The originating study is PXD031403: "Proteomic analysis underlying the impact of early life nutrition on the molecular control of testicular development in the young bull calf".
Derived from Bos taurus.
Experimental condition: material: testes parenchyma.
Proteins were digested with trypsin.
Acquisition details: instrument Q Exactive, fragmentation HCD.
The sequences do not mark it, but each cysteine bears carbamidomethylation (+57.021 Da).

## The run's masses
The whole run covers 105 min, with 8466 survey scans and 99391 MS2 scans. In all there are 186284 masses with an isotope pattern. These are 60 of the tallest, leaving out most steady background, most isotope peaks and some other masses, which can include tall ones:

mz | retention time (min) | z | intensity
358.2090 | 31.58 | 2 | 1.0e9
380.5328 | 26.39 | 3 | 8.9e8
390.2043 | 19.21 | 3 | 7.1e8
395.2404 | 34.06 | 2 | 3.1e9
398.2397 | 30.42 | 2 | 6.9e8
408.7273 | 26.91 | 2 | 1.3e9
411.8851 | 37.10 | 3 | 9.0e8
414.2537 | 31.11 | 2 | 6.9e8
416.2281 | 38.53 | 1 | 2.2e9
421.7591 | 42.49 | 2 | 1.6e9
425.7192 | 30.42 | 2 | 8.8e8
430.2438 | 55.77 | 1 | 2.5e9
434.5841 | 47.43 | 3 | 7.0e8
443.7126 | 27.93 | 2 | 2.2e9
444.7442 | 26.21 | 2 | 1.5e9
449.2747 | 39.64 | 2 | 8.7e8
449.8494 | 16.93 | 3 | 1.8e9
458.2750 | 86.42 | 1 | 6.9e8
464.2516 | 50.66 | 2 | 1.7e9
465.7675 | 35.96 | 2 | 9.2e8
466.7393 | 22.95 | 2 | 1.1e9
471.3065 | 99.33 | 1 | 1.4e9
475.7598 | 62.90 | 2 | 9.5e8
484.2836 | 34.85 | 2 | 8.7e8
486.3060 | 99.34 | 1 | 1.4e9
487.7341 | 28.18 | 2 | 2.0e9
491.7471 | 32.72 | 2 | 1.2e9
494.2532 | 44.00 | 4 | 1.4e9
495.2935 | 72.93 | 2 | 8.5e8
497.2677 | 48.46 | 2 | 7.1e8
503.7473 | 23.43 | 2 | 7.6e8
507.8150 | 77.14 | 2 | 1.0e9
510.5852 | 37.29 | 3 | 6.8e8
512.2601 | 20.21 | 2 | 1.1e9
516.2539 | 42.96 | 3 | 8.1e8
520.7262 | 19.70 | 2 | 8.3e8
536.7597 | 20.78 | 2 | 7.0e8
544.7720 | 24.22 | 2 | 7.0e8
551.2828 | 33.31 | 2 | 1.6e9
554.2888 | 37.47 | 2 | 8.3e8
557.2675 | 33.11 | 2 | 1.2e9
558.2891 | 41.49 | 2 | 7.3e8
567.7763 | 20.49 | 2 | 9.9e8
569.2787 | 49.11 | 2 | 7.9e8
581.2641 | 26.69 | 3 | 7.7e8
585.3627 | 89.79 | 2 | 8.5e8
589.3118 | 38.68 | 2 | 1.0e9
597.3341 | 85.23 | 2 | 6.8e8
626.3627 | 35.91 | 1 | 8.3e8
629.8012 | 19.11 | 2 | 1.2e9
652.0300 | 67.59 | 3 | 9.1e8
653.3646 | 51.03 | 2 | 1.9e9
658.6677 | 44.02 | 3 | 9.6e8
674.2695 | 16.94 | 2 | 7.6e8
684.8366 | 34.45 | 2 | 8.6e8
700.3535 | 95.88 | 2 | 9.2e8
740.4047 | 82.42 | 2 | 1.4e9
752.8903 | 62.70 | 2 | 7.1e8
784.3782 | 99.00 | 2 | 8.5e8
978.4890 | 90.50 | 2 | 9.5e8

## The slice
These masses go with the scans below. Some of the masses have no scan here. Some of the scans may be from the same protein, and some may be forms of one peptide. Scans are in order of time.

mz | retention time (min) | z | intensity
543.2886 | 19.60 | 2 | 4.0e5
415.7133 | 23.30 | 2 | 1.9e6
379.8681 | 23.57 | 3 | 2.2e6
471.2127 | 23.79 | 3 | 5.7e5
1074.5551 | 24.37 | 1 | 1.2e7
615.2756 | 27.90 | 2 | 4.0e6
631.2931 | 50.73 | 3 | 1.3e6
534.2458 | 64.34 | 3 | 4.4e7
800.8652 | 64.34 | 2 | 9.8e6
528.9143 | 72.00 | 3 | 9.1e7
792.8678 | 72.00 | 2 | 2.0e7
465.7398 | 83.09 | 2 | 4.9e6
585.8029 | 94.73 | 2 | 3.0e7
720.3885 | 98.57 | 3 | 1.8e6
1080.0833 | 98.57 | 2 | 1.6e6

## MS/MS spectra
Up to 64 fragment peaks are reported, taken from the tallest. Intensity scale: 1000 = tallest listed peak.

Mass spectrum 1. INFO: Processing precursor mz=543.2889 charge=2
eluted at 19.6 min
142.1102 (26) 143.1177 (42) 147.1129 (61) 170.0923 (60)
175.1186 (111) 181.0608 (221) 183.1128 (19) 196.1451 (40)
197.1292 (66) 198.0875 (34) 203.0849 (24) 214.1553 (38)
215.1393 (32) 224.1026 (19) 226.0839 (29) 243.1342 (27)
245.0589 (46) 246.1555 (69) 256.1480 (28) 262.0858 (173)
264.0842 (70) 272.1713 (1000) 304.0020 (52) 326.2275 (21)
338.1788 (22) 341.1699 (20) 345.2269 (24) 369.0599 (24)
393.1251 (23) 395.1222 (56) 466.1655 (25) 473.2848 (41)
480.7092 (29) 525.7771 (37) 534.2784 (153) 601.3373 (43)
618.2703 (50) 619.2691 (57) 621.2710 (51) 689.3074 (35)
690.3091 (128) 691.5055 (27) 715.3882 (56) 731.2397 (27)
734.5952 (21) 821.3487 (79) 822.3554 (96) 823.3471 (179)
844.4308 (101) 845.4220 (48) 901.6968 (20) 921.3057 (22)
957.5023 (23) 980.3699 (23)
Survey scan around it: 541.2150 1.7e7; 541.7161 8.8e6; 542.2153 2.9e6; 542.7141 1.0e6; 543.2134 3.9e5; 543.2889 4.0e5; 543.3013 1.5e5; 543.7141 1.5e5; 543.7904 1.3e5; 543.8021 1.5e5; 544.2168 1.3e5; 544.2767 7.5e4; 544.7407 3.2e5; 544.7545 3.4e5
Peptide call: QLENQQVAR
Posterior probability: 99%
Assignments:
| m/z | ion |
|---|---|
| 175.1186 | y1 |
| 246.1555 | y2 |
| 345.2269 | y3 |
| 473.2848 | y4 |
| 601.3373 | y5 |
| 715.3882 | y6 |
| 844.4308 | y7 |
| 957.5023 | y8 |
| 214.1553 | a2 |
| 534.2784 | p-H2O^2 |

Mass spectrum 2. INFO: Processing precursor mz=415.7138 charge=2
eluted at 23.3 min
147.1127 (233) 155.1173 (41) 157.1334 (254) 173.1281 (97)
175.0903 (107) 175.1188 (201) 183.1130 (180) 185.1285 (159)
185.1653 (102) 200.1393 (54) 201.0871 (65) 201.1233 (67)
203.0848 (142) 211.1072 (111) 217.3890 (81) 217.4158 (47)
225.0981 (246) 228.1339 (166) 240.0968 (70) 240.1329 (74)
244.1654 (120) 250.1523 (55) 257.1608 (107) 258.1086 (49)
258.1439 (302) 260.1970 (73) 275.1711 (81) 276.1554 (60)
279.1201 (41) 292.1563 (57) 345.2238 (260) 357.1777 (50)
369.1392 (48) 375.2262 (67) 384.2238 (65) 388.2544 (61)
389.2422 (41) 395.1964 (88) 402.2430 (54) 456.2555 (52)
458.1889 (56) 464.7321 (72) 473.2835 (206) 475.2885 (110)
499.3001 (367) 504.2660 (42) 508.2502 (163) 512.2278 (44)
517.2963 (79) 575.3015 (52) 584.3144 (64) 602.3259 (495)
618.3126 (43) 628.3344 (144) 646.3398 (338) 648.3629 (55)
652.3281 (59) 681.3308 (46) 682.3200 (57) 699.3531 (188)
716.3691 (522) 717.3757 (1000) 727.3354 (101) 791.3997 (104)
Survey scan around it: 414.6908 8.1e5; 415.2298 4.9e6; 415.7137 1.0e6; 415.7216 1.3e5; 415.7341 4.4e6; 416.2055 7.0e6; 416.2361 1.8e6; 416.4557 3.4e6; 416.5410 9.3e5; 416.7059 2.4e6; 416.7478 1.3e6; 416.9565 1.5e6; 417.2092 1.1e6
Peptide call: MAEPGAVR
Posterior probability: 99%
Assignments:
| m/z | ion |
|---|---|
| 175.1188 | y1 |
| 345.2238 | y3 |
| 402.2430 | y4 |
| 499.3001 | y5 |
| 250.1523 | y5^2 |
| 628.3344 | y6 |
| 203.0848 | b2 |
| 257.1608 | y2-NH3 |
| 175.0903 | a2 |

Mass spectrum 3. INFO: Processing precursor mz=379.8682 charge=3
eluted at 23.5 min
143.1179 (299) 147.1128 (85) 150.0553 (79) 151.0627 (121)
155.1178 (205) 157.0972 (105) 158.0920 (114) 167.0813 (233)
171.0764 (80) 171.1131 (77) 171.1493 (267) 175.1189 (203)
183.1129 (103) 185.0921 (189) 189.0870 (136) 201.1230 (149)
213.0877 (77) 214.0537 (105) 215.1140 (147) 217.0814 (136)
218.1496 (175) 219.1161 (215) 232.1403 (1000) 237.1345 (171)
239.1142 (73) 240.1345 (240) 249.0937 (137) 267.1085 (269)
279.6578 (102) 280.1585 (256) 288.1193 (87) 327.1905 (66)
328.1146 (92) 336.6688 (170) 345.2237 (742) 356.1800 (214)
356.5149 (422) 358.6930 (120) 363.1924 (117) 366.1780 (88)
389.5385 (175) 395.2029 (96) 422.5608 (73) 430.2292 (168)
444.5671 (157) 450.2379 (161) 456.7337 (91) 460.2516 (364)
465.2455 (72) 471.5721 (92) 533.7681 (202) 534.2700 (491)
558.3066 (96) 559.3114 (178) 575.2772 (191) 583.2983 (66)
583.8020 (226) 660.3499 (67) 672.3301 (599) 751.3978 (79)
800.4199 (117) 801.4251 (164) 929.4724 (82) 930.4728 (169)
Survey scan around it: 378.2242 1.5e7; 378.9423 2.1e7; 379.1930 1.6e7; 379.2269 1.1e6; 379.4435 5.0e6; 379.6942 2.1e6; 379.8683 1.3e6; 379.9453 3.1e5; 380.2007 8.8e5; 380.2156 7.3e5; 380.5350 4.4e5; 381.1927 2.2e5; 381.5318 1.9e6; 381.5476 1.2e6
Peptide call: AVSEALHPDAK
Posterior probability: 90%
Assignments:
| m/z | ion |
|---|---|
| 147.1128 | y1 |
| 218.1496 | y2 |
| 430.2292 | y4 |
| 171.1131 | b2 |
| 201.1230 | y2-NH3 |
| 240.1345 | b3-H2O |
| 143.1179 | a2 |
Likely co-fragmented peptide: TM(ox)VVHEKPDDLGR, charge 4, m/z 378.94; its peaks: y1 175.1189, y2 232.1403, y3 345.2237, y4 460.2516, y5 575.2772, y6 672.3301, y7 800.4199, y8 929.4724

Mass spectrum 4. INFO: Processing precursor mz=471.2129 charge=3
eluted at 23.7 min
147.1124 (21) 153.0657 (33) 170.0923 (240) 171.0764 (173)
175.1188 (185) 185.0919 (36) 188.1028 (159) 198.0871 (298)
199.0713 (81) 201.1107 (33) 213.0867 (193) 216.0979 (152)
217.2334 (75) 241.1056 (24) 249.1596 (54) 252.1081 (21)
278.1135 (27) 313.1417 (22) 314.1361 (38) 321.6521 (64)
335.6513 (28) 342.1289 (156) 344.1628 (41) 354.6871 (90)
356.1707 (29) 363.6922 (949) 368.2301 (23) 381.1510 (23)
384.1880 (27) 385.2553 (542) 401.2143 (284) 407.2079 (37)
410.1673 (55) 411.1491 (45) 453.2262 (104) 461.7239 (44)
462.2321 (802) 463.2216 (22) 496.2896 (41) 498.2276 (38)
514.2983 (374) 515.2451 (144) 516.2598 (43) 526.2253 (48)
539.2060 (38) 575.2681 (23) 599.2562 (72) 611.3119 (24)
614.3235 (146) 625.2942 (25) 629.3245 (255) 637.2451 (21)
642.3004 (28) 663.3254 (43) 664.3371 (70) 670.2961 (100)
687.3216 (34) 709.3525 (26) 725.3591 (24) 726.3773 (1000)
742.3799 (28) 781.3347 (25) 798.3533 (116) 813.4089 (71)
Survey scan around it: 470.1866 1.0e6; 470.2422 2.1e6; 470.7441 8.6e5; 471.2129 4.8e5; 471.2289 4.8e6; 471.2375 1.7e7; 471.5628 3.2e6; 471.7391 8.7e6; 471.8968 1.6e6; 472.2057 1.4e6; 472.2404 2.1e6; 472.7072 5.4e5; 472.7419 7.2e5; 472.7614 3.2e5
Peptide call: NEPEESPDIPER
Posterior probability: 45%
Runners-up: NEPEEPSDIPER - 10%
These differ by one swap of neighbours.
Assignments (best match):
| m/z | ion |
|---|---|
| 175.1188 | y1 |
| 401.2143 | y3 |
| 201.1107 | y3^2 |
| 514.2983 | y4 |
| 629.3245 | y5 |
| 726.3773 | y6 |
| 363.6922 | y6^2 |
| 813.4089 | y7 |
| 407.2079 | y7^2 |
| 384.1880 | y3-NH3 |
| 496.2896 | y4-H2O |
| 611.3119 | y5-H2O |
| 709.3525 | y6-NH3 |
| 354.6871 | y6-H2O^2 |
| 216.0979 | a2 |
| 185.0919 | internal-SP |
| 213.0867 | internal-PD |
| 314.1361 | internal-ESP |

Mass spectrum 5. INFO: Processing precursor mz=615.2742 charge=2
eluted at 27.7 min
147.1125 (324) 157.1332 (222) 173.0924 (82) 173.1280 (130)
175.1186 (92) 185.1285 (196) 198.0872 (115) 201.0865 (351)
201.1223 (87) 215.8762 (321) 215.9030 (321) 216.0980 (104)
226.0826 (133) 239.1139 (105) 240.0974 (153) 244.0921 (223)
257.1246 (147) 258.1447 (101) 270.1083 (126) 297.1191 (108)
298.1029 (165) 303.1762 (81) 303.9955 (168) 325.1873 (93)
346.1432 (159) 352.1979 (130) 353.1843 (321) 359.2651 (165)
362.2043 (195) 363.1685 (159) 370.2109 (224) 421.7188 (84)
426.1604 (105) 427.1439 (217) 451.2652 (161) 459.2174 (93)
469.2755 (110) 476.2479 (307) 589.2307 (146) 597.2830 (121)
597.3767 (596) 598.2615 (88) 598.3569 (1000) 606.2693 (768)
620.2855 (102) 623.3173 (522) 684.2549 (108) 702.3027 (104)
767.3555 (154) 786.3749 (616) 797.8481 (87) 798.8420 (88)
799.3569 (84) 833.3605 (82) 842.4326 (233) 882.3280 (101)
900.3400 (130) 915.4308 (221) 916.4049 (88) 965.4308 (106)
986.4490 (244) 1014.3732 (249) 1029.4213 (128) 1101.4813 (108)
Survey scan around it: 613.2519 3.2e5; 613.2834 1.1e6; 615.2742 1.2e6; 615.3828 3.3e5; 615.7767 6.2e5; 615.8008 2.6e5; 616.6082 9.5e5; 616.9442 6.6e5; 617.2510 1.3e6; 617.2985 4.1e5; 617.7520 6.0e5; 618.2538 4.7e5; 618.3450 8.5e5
Peptide call: QDAEYFNSQK
Posterior probability: 99%
Assignments:
| m/z | ion |
|---|---|
| 147.1125 | y1 |
| 362.2043 | y3 |
| 476.2479 | y4 |
| 623.3173 | y5 |
| 786.3749 | y6 |
| 915.4308 | y7 |
| 986.4490 | y8 |
| 1101.4813 | y9 |
| 244.0921 | b2 |
| 258.1447 | y2-NH3 |
| 459.2174 | y4-NH3 |
| 226.0826 | b2-H2O |
| 297.1191 | b3-H2O |
| 298.1029 | b3-NH3 |
| 426.1604 | b4-H2O |
| 427.1439 | b4-NH3 |
| 589.2307 | b5-H2O |
| 216.0980 | a2 |
| 606.2693 | p-H2O^2 |

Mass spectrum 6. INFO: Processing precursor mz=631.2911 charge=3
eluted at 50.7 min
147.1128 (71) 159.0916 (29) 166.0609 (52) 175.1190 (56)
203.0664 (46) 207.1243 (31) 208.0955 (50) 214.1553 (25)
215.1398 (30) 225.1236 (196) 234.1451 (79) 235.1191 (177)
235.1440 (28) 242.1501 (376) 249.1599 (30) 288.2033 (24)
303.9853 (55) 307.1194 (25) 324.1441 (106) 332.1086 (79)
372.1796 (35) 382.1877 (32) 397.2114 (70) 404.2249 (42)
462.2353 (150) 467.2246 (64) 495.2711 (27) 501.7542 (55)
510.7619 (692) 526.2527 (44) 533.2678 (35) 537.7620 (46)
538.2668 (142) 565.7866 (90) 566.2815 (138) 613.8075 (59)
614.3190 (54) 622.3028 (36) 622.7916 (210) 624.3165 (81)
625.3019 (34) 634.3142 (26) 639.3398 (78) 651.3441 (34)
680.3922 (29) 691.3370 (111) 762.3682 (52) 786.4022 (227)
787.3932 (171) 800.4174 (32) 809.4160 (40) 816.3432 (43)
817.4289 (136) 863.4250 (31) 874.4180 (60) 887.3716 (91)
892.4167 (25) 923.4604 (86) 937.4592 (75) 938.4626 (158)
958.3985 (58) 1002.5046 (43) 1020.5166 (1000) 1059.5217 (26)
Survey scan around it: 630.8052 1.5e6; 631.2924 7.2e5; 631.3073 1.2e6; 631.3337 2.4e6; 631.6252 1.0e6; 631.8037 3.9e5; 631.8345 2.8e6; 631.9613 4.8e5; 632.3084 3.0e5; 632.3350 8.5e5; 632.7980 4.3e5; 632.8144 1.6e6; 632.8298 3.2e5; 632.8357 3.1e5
Peptide call: (ac)-MEHGVGYAAATAGTEGATR
Posterior probability: 90%
Assignments:
| m/z | ion |
|---|---|
| 175.1190 | y1 |
| 404.2249 | y4 |
| 533.2678 | y5 |
| 634.3142 | y6 |
| 691.3370 | y7 |
| 762.3682 | y8 |
| 863.4250 | y9 |
| 887.3716 | b8 |

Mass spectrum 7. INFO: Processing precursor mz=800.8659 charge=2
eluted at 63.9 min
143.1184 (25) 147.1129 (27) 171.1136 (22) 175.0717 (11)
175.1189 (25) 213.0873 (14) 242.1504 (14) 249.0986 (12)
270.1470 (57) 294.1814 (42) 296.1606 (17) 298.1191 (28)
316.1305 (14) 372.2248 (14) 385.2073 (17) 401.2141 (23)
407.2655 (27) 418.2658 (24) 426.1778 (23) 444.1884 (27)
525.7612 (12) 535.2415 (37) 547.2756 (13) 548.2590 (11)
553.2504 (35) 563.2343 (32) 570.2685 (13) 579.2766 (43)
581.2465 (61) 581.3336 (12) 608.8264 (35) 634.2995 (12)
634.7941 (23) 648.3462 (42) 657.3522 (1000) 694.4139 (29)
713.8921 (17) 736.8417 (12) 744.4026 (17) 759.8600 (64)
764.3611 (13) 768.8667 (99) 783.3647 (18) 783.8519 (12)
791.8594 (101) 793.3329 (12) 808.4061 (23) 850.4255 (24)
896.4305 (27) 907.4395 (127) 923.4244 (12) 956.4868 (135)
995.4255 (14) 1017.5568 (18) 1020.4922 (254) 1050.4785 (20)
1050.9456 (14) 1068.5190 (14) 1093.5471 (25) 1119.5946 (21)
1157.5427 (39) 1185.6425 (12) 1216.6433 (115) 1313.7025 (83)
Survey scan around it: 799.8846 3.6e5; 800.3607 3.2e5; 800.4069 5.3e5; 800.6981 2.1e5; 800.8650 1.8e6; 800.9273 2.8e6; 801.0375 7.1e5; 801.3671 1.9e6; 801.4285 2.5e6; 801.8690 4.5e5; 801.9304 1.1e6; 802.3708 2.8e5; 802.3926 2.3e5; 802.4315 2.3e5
Peptide call: EWQHPDLFM(ox)PER
Posterior probability: 99%
Assignments:
| m/z | ion |
|---|---|
| 175.1189 | y1 |
| 401.2141 | y3 |
| 548.2590 | y4 |
| 808.4061 | y6 |
| 923.4244 | y7 |
| 1020.4922 | y8 |
| 1157.5427 | y9 |
| 579.2766 | y9^2 |
| 316.1305 | b2 |
| 444.1884 | b3 |
| 581.2465 | b4 |
| 793.3329 | b6 |
| 744.4026 | y6-CH4SO |
| 956.4868 | y8-CH4SO |
| 1093.5471 | y9-CH4SO |
| 547.2756 | y9-CH4SO^2 |
| 570.2685 | y9-H2O^2 |
| 634.2995 | y10-H2O^2 |
| 634.7941 | y10-NH3^2 |
| 298.1191 | b2-H2O |
| 426.1778 | b3-H2O |
| 563.2343 | b4-H2O |
| 553.2504 | a4 |
| 768.8667 | p-CH4SO^2 |
| 791.8594 | p-H2O^2 |
Likely co-fragmented peptide: SSLPPVLGTESDATVK, charge 2, m/z 800.93; its peaks: y1 147.1129, b2 175.0717, b4 385.2073, y4 418.2658, b6 581.3336, b7 694.4139, y9 907.4395, y11 1119.5946, y12 1216.6433, y13 1313.7025

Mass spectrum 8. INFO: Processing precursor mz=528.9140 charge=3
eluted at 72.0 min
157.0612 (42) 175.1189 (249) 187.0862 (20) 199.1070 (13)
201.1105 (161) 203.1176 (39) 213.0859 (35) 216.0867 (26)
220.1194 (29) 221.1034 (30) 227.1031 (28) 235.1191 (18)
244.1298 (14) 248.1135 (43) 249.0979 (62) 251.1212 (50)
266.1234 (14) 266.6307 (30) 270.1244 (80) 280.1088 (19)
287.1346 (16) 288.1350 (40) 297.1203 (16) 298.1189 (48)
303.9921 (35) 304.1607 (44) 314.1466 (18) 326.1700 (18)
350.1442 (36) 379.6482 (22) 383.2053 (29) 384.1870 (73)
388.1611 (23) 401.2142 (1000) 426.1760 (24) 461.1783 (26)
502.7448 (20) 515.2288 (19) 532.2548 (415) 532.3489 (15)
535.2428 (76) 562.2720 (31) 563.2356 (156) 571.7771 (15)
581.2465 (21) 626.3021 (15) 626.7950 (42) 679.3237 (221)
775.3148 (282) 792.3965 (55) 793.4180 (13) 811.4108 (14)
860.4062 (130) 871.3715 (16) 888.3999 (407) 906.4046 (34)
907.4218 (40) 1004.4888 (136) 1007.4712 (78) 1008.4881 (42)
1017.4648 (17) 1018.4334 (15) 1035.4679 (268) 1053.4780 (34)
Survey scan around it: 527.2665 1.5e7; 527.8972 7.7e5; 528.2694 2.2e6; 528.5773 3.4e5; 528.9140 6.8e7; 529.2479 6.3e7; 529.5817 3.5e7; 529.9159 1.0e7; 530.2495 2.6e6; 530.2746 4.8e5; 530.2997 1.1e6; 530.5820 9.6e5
Relative to scan 7, this peptide measures about 16.00 Da lighter. Shared peaks include that scan's b4, y1 and y3. Moved by the same mass: scan 7's y4 to 532.2548, y8 to 1004.4888.
Peptide call: EWQHPDLFMPER
Posterior probability: 99%
Assignments:
| m/z | ion |
|---|---|
| 175.1189 | y1 |
| 304.1607 | y2 |
| 401.2142 | y3 |
| 201.1105 | y3^2 |
| 532.2548 | y4 |
| 266.6307 | y4^2 |
| 679.3237 | y5 |
| 1004.4888 | y8 |
| 502.7448 | y8^2 |
| 581.2465 | b4 |
| 906.4046 | b7 |
| 1053.4780 | b8 |
| 287.1346 | y2-NH3 |
| 383.2053 | y3-H2O |
| 384.1870 | y3-NH3 |
| 515.2288 | y4-NH3 |
| 562.2720 | y9-H2O^2 |
| 626.3021 | y10-H2O^2 |
| 626.7950 | y10-NH3^2 |
| 298.1189 | b2-H2O |
| 426.1760 | b3-H2O |
| 563.2356 | b4-H2O |
| 775.3148 | b6-H2O |
| 388.1611 | b6-H2O^2 |
| 888.3999 | b7-H2O |
| 1035.4679 | b8-H2O |
| 288.1350 | a2 |
| 199.1070 | internal-PE-CO |
| 213.0859 | internal-PD |
| 227.1031 | internal-PE |
| 235.1191 | internal-HP |
| 266.1234 | internal-QH |
| 326.1700 | internal-PDL |
| 350.1442 | internal-HPD |

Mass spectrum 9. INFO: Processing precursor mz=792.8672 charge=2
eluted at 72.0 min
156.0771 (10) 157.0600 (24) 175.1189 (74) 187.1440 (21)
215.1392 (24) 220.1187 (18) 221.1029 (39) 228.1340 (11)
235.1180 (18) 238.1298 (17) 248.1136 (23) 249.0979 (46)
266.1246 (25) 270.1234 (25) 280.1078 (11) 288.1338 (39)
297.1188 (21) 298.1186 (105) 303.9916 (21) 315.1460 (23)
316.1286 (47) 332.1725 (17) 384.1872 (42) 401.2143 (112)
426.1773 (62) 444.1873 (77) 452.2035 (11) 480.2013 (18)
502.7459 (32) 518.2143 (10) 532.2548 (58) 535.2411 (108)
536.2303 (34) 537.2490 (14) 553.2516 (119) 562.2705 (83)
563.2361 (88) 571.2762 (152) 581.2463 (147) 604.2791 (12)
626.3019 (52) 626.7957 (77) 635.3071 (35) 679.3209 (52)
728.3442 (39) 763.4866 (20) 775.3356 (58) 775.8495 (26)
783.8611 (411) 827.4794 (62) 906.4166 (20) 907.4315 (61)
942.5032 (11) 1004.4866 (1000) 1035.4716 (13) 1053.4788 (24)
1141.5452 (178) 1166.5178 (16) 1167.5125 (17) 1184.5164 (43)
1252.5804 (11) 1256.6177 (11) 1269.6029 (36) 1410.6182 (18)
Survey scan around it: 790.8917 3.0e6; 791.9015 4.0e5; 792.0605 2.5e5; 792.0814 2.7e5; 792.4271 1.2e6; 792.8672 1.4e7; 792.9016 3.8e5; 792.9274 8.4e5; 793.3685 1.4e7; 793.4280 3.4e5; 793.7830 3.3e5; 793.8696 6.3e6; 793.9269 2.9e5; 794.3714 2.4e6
Same neutral mass as scan 8, in a different charge state and at about the same time. Recurring here: that scan's b7, b8, y1, y3, y4, y5, y8 and y8^2.
Peptide call: EWQHPDLFMPER
Posterior probability: 99%
Assignments:
| m/z | ion |
|---|---|
| 175.1189 | y1 |
| 401.2143 | y3 |
| 532.2548 | y4 |
| 679.3209 | y5 |
| 907.4315 | y7 |
| 1004.4866 | y8 |
| 502.7459 | y8^2 |
| 1141.5452 | y9 |
| 571.2762 | y9^2 |
| 1269.6029 | y10 |
| 635.3071 | y10^2 |
| 728.3442 | y11^2 |
| 316.1286 | b2 |
| 444.1873 | b3 |
| 581.2463 | b4 |
| 906.4166 | b7 |
| 1053.4788 | b8 |
| 1184.5164 | b9 |
| 1410.6182 | b11 |
| 384.1872 | y3-NH3 |
| 562.2705 | y9-H2O^2 |
| 1252.5804 | y10-NH3 |
| 626.3019 | y10-H2O^2 |
| 626.7957 | y10-NH3^2 |
| 298.1186 | b2-H2O |
| 426.1773 | b3-H2O |
| 563.2361 | b4-H2O |
| 1035.4716 | b8-H2O |
| 1166.5178 | b9-H2O |
| 288.1338 | a2 |
| 553.2516 | a4 |
| 783.8611 | p-H2O^2 |
| 235.1180 | internal-HP |
| 238.1298 | internal-QH-CO |
| 266.1246 | internal-QH |
| 315.1460 | internal-WQ |
| 452.2035 | internal-WQH |
| 604.2791 | internal-PDLFM |
| 1167.5125 | b9-H2O+i |

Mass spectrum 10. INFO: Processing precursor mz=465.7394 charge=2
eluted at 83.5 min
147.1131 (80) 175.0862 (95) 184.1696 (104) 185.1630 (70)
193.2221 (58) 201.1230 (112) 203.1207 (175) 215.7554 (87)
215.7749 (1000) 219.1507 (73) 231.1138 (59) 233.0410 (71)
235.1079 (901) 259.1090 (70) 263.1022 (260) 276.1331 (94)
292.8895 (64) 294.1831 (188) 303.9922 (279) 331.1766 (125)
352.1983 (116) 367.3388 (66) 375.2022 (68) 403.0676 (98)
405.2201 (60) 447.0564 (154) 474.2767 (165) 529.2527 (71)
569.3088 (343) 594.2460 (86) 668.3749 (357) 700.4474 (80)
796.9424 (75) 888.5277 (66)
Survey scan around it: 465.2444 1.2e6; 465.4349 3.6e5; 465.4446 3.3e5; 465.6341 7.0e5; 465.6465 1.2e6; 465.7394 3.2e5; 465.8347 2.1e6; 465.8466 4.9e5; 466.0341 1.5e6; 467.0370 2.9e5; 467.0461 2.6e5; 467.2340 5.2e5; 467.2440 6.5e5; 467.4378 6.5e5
Peptide call: DFVFQFK
Posterior probability: 95%
Assignments:
| m/z | ion |
|---|---|
| 147.1131 | y1 |
| 294.1831 | y2 |
| 569.3088 | y4 |
| 668.3749 | y5 |
| 263.1022 | b2 |
| 405.2201 | y3-NH3 |
| 235.1079 | a2 |
| 375.2022 | internal-VFQ |

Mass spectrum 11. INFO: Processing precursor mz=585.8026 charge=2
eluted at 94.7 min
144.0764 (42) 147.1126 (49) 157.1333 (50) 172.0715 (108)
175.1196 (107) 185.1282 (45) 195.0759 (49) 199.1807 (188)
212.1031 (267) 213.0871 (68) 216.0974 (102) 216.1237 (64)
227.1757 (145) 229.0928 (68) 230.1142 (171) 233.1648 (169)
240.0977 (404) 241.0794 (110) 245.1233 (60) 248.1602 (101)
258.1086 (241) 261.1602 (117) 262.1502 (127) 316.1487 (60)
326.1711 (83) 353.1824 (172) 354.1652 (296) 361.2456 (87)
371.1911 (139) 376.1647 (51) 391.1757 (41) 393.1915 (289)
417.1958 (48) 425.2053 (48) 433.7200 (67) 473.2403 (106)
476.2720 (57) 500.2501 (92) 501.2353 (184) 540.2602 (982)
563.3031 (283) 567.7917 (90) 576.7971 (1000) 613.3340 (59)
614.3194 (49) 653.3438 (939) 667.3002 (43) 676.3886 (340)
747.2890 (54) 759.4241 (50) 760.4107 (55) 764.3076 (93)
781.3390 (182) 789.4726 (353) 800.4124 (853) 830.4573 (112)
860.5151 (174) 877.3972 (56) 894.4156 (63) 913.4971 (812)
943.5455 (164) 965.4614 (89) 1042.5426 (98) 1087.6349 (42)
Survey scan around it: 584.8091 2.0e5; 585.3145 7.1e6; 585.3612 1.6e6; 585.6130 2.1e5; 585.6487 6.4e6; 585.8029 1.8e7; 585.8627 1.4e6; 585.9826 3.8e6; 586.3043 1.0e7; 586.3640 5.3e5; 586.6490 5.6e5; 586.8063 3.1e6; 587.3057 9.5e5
Peptide call: QELFLFMSR
Posterior probability: 99%
Assignments:
| m/z | ion |
|---|---|
| 175.1196 | y1 |
| 262.1502 | y2 |
| 393.1915 | y3 |
| 540.2602 | y4 |
| 653.3438 | y5 |
| 800.4124 | y6 |
| 913.4971 | y7 |
| 1042.5426 | y8 |
| 258.1086 | b2 |
| 371.1911 | b3 |
| 245.1233 | y2-NH3 |
| 376.1647 | y3-NH3 |
| 240.0977 | b2-H2O |
| 241.0794 | b2-NH3 |
| 353.1824 | b3-H2O |
| 354.1652 | b3-NH3 |
| 500.2501 | b4-H2O |
| 501.2353 | b4-NH3 |
| 613.3340 | b5-H2O |
| 614.3194 | b5-NH3 |
| 230.1142 | a2 |
| 576.7971 | p-H2O^2 |
| 233.1648 | internal-LF-CO |
| 261.1602 | internal-LF |
Likely co-fragmented peptide: NGGLGHMNIALLSDLTK, charge 3, m/z 585.31; its peaks: y1 147.1126, b2 172.0715, b3 229.0928, y2 248.1602, y3 361.2456, y4 476.2720, y5 563.3031, b7 667.3002, y6 676.3886, b8 781.3390, y7 789.4726, y8 860.5151, b10 965.4614, y10 1087.6349

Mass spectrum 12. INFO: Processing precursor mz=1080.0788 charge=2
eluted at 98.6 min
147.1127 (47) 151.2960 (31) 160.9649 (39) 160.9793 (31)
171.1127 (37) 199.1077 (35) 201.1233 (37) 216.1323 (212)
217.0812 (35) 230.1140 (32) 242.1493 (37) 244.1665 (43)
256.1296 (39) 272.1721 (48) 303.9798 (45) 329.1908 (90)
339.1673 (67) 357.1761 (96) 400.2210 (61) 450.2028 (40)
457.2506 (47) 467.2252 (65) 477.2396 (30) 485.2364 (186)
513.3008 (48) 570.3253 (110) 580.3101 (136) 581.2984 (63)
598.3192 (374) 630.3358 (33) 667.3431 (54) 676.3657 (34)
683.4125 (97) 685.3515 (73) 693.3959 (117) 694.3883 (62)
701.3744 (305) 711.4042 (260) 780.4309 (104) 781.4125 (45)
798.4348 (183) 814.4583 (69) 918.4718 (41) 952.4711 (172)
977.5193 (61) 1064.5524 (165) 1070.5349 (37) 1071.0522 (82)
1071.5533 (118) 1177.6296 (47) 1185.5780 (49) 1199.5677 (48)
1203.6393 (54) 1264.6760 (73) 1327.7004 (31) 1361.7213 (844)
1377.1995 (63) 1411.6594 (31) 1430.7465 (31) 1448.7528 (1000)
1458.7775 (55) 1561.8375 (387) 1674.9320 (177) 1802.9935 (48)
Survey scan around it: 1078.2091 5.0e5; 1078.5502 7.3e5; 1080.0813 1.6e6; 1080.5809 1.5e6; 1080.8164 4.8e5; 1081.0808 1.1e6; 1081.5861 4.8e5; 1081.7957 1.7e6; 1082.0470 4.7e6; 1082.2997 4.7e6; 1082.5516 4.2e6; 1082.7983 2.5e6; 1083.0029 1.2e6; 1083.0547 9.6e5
Peptide call: PTGTQLISPSLSYLPFGAGPR
Posterior probability: 99%
Assignments:
| m/z | ion |
|---|---|
| 272.1721 | y2 |
| 329.1908 | y3 |
| 457.2506 | y5 |
| 701.3744 | y7 |
| 814.4583 | y8 |
| 977.5193 | y9 |
| 1064.5524 | y10 |
| 1177.6296 | y11 |
| 1264.6760 | y12 |
| 1361.7213 | y13 |
| 1448.7528 | y14 |
| 1561.8375 | y15 |
| 1674.9320 | y16 |
| 1802.9935 | y17 |
| 199.1077 | b2 |
| 256.1296 | b3 |
| 357.1761 | b4 |
| 485.2364 | b5 |
| 598.3192 | b6 |
| 711.4042 | b7 |
| 798.4348 | b8 |
| 1458.7775 | b14 |
| 1430.7465 | y14-H2O |
| 339.1673 | b4-H2O |
| 467.2252 | b5-H2O |
| 580.3101 | b6-H2O |
| 581.2984 | b6-NH3 |
| 693.3959 | b7-H2O |
| 780.4309 | b8-H2O |
| 1327.7004 | b13-H2O |
| 171.1127 | a2 |
| 570.3253 | a6 |
| 683.4125 | a7 |
| 1071.5533 | p-NH3^2 |
| 201.1233 | internal-IS |
| 230.1140 | internal-TQ |
| 242.1493 | internal-QL |
| 400.2210 | internal-GTQL |

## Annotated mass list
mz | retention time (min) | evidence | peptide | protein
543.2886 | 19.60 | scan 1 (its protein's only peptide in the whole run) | QLENQQVAR | PIGB (rests on one peptide)
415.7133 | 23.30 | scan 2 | MAEPGAVR | MAP7D2
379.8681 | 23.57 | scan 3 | AVSEALHPDAK | INPP5B
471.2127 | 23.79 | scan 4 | NEPEESPDIPER (only a guess) | -
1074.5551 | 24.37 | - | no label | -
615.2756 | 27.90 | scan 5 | QDAEYFNSQK | BoLA-DQB
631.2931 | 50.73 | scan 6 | (ac)-MEHGVGYAAATAGTEGATR | MAP7D2
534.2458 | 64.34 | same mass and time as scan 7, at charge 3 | EWQHPDLFM(ox)PER | CYP17A1
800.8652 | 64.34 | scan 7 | EWQHPDLFM(ox)PER | CYP17A1
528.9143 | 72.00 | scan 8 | EWQHPDLFMPER | CYP17A1
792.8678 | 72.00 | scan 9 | EWQHPDLFMPER | CYP17A1
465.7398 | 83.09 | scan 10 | DFVFQFK | BoLA-DQB
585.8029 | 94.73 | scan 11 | QELFLFMSR | CYP17A1
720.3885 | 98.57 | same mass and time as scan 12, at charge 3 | PTGTQLISPSLSYLPFGAGPR | CYP17A1
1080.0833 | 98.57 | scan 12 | PTGTQLISPSLSYLPFGAGPR | CYP17A1

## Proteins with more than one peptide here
- Scans 2 and 6: 2 peptides of MAP7 domain containing 2 (MAP7D2, A0AAA9SFZ5). These scans cover residues 1-19 and 27-34 of its 765 residues.
- Scans 5 and 10: 2 peptides of Leukocyte antigen (BoLA-DQB, Q9TVC6). These scans cover residues 38-44 and 88-97 of its 261 residues.
- Scans 7, 8, 9, 11 and 12: 3 peptides of Steroid 17-alpha-hydroxylase/17,20 lyase (CYP17A1, P05185). These scans cover residues 405-416, 420-440 and 450-458 of its 509 residues.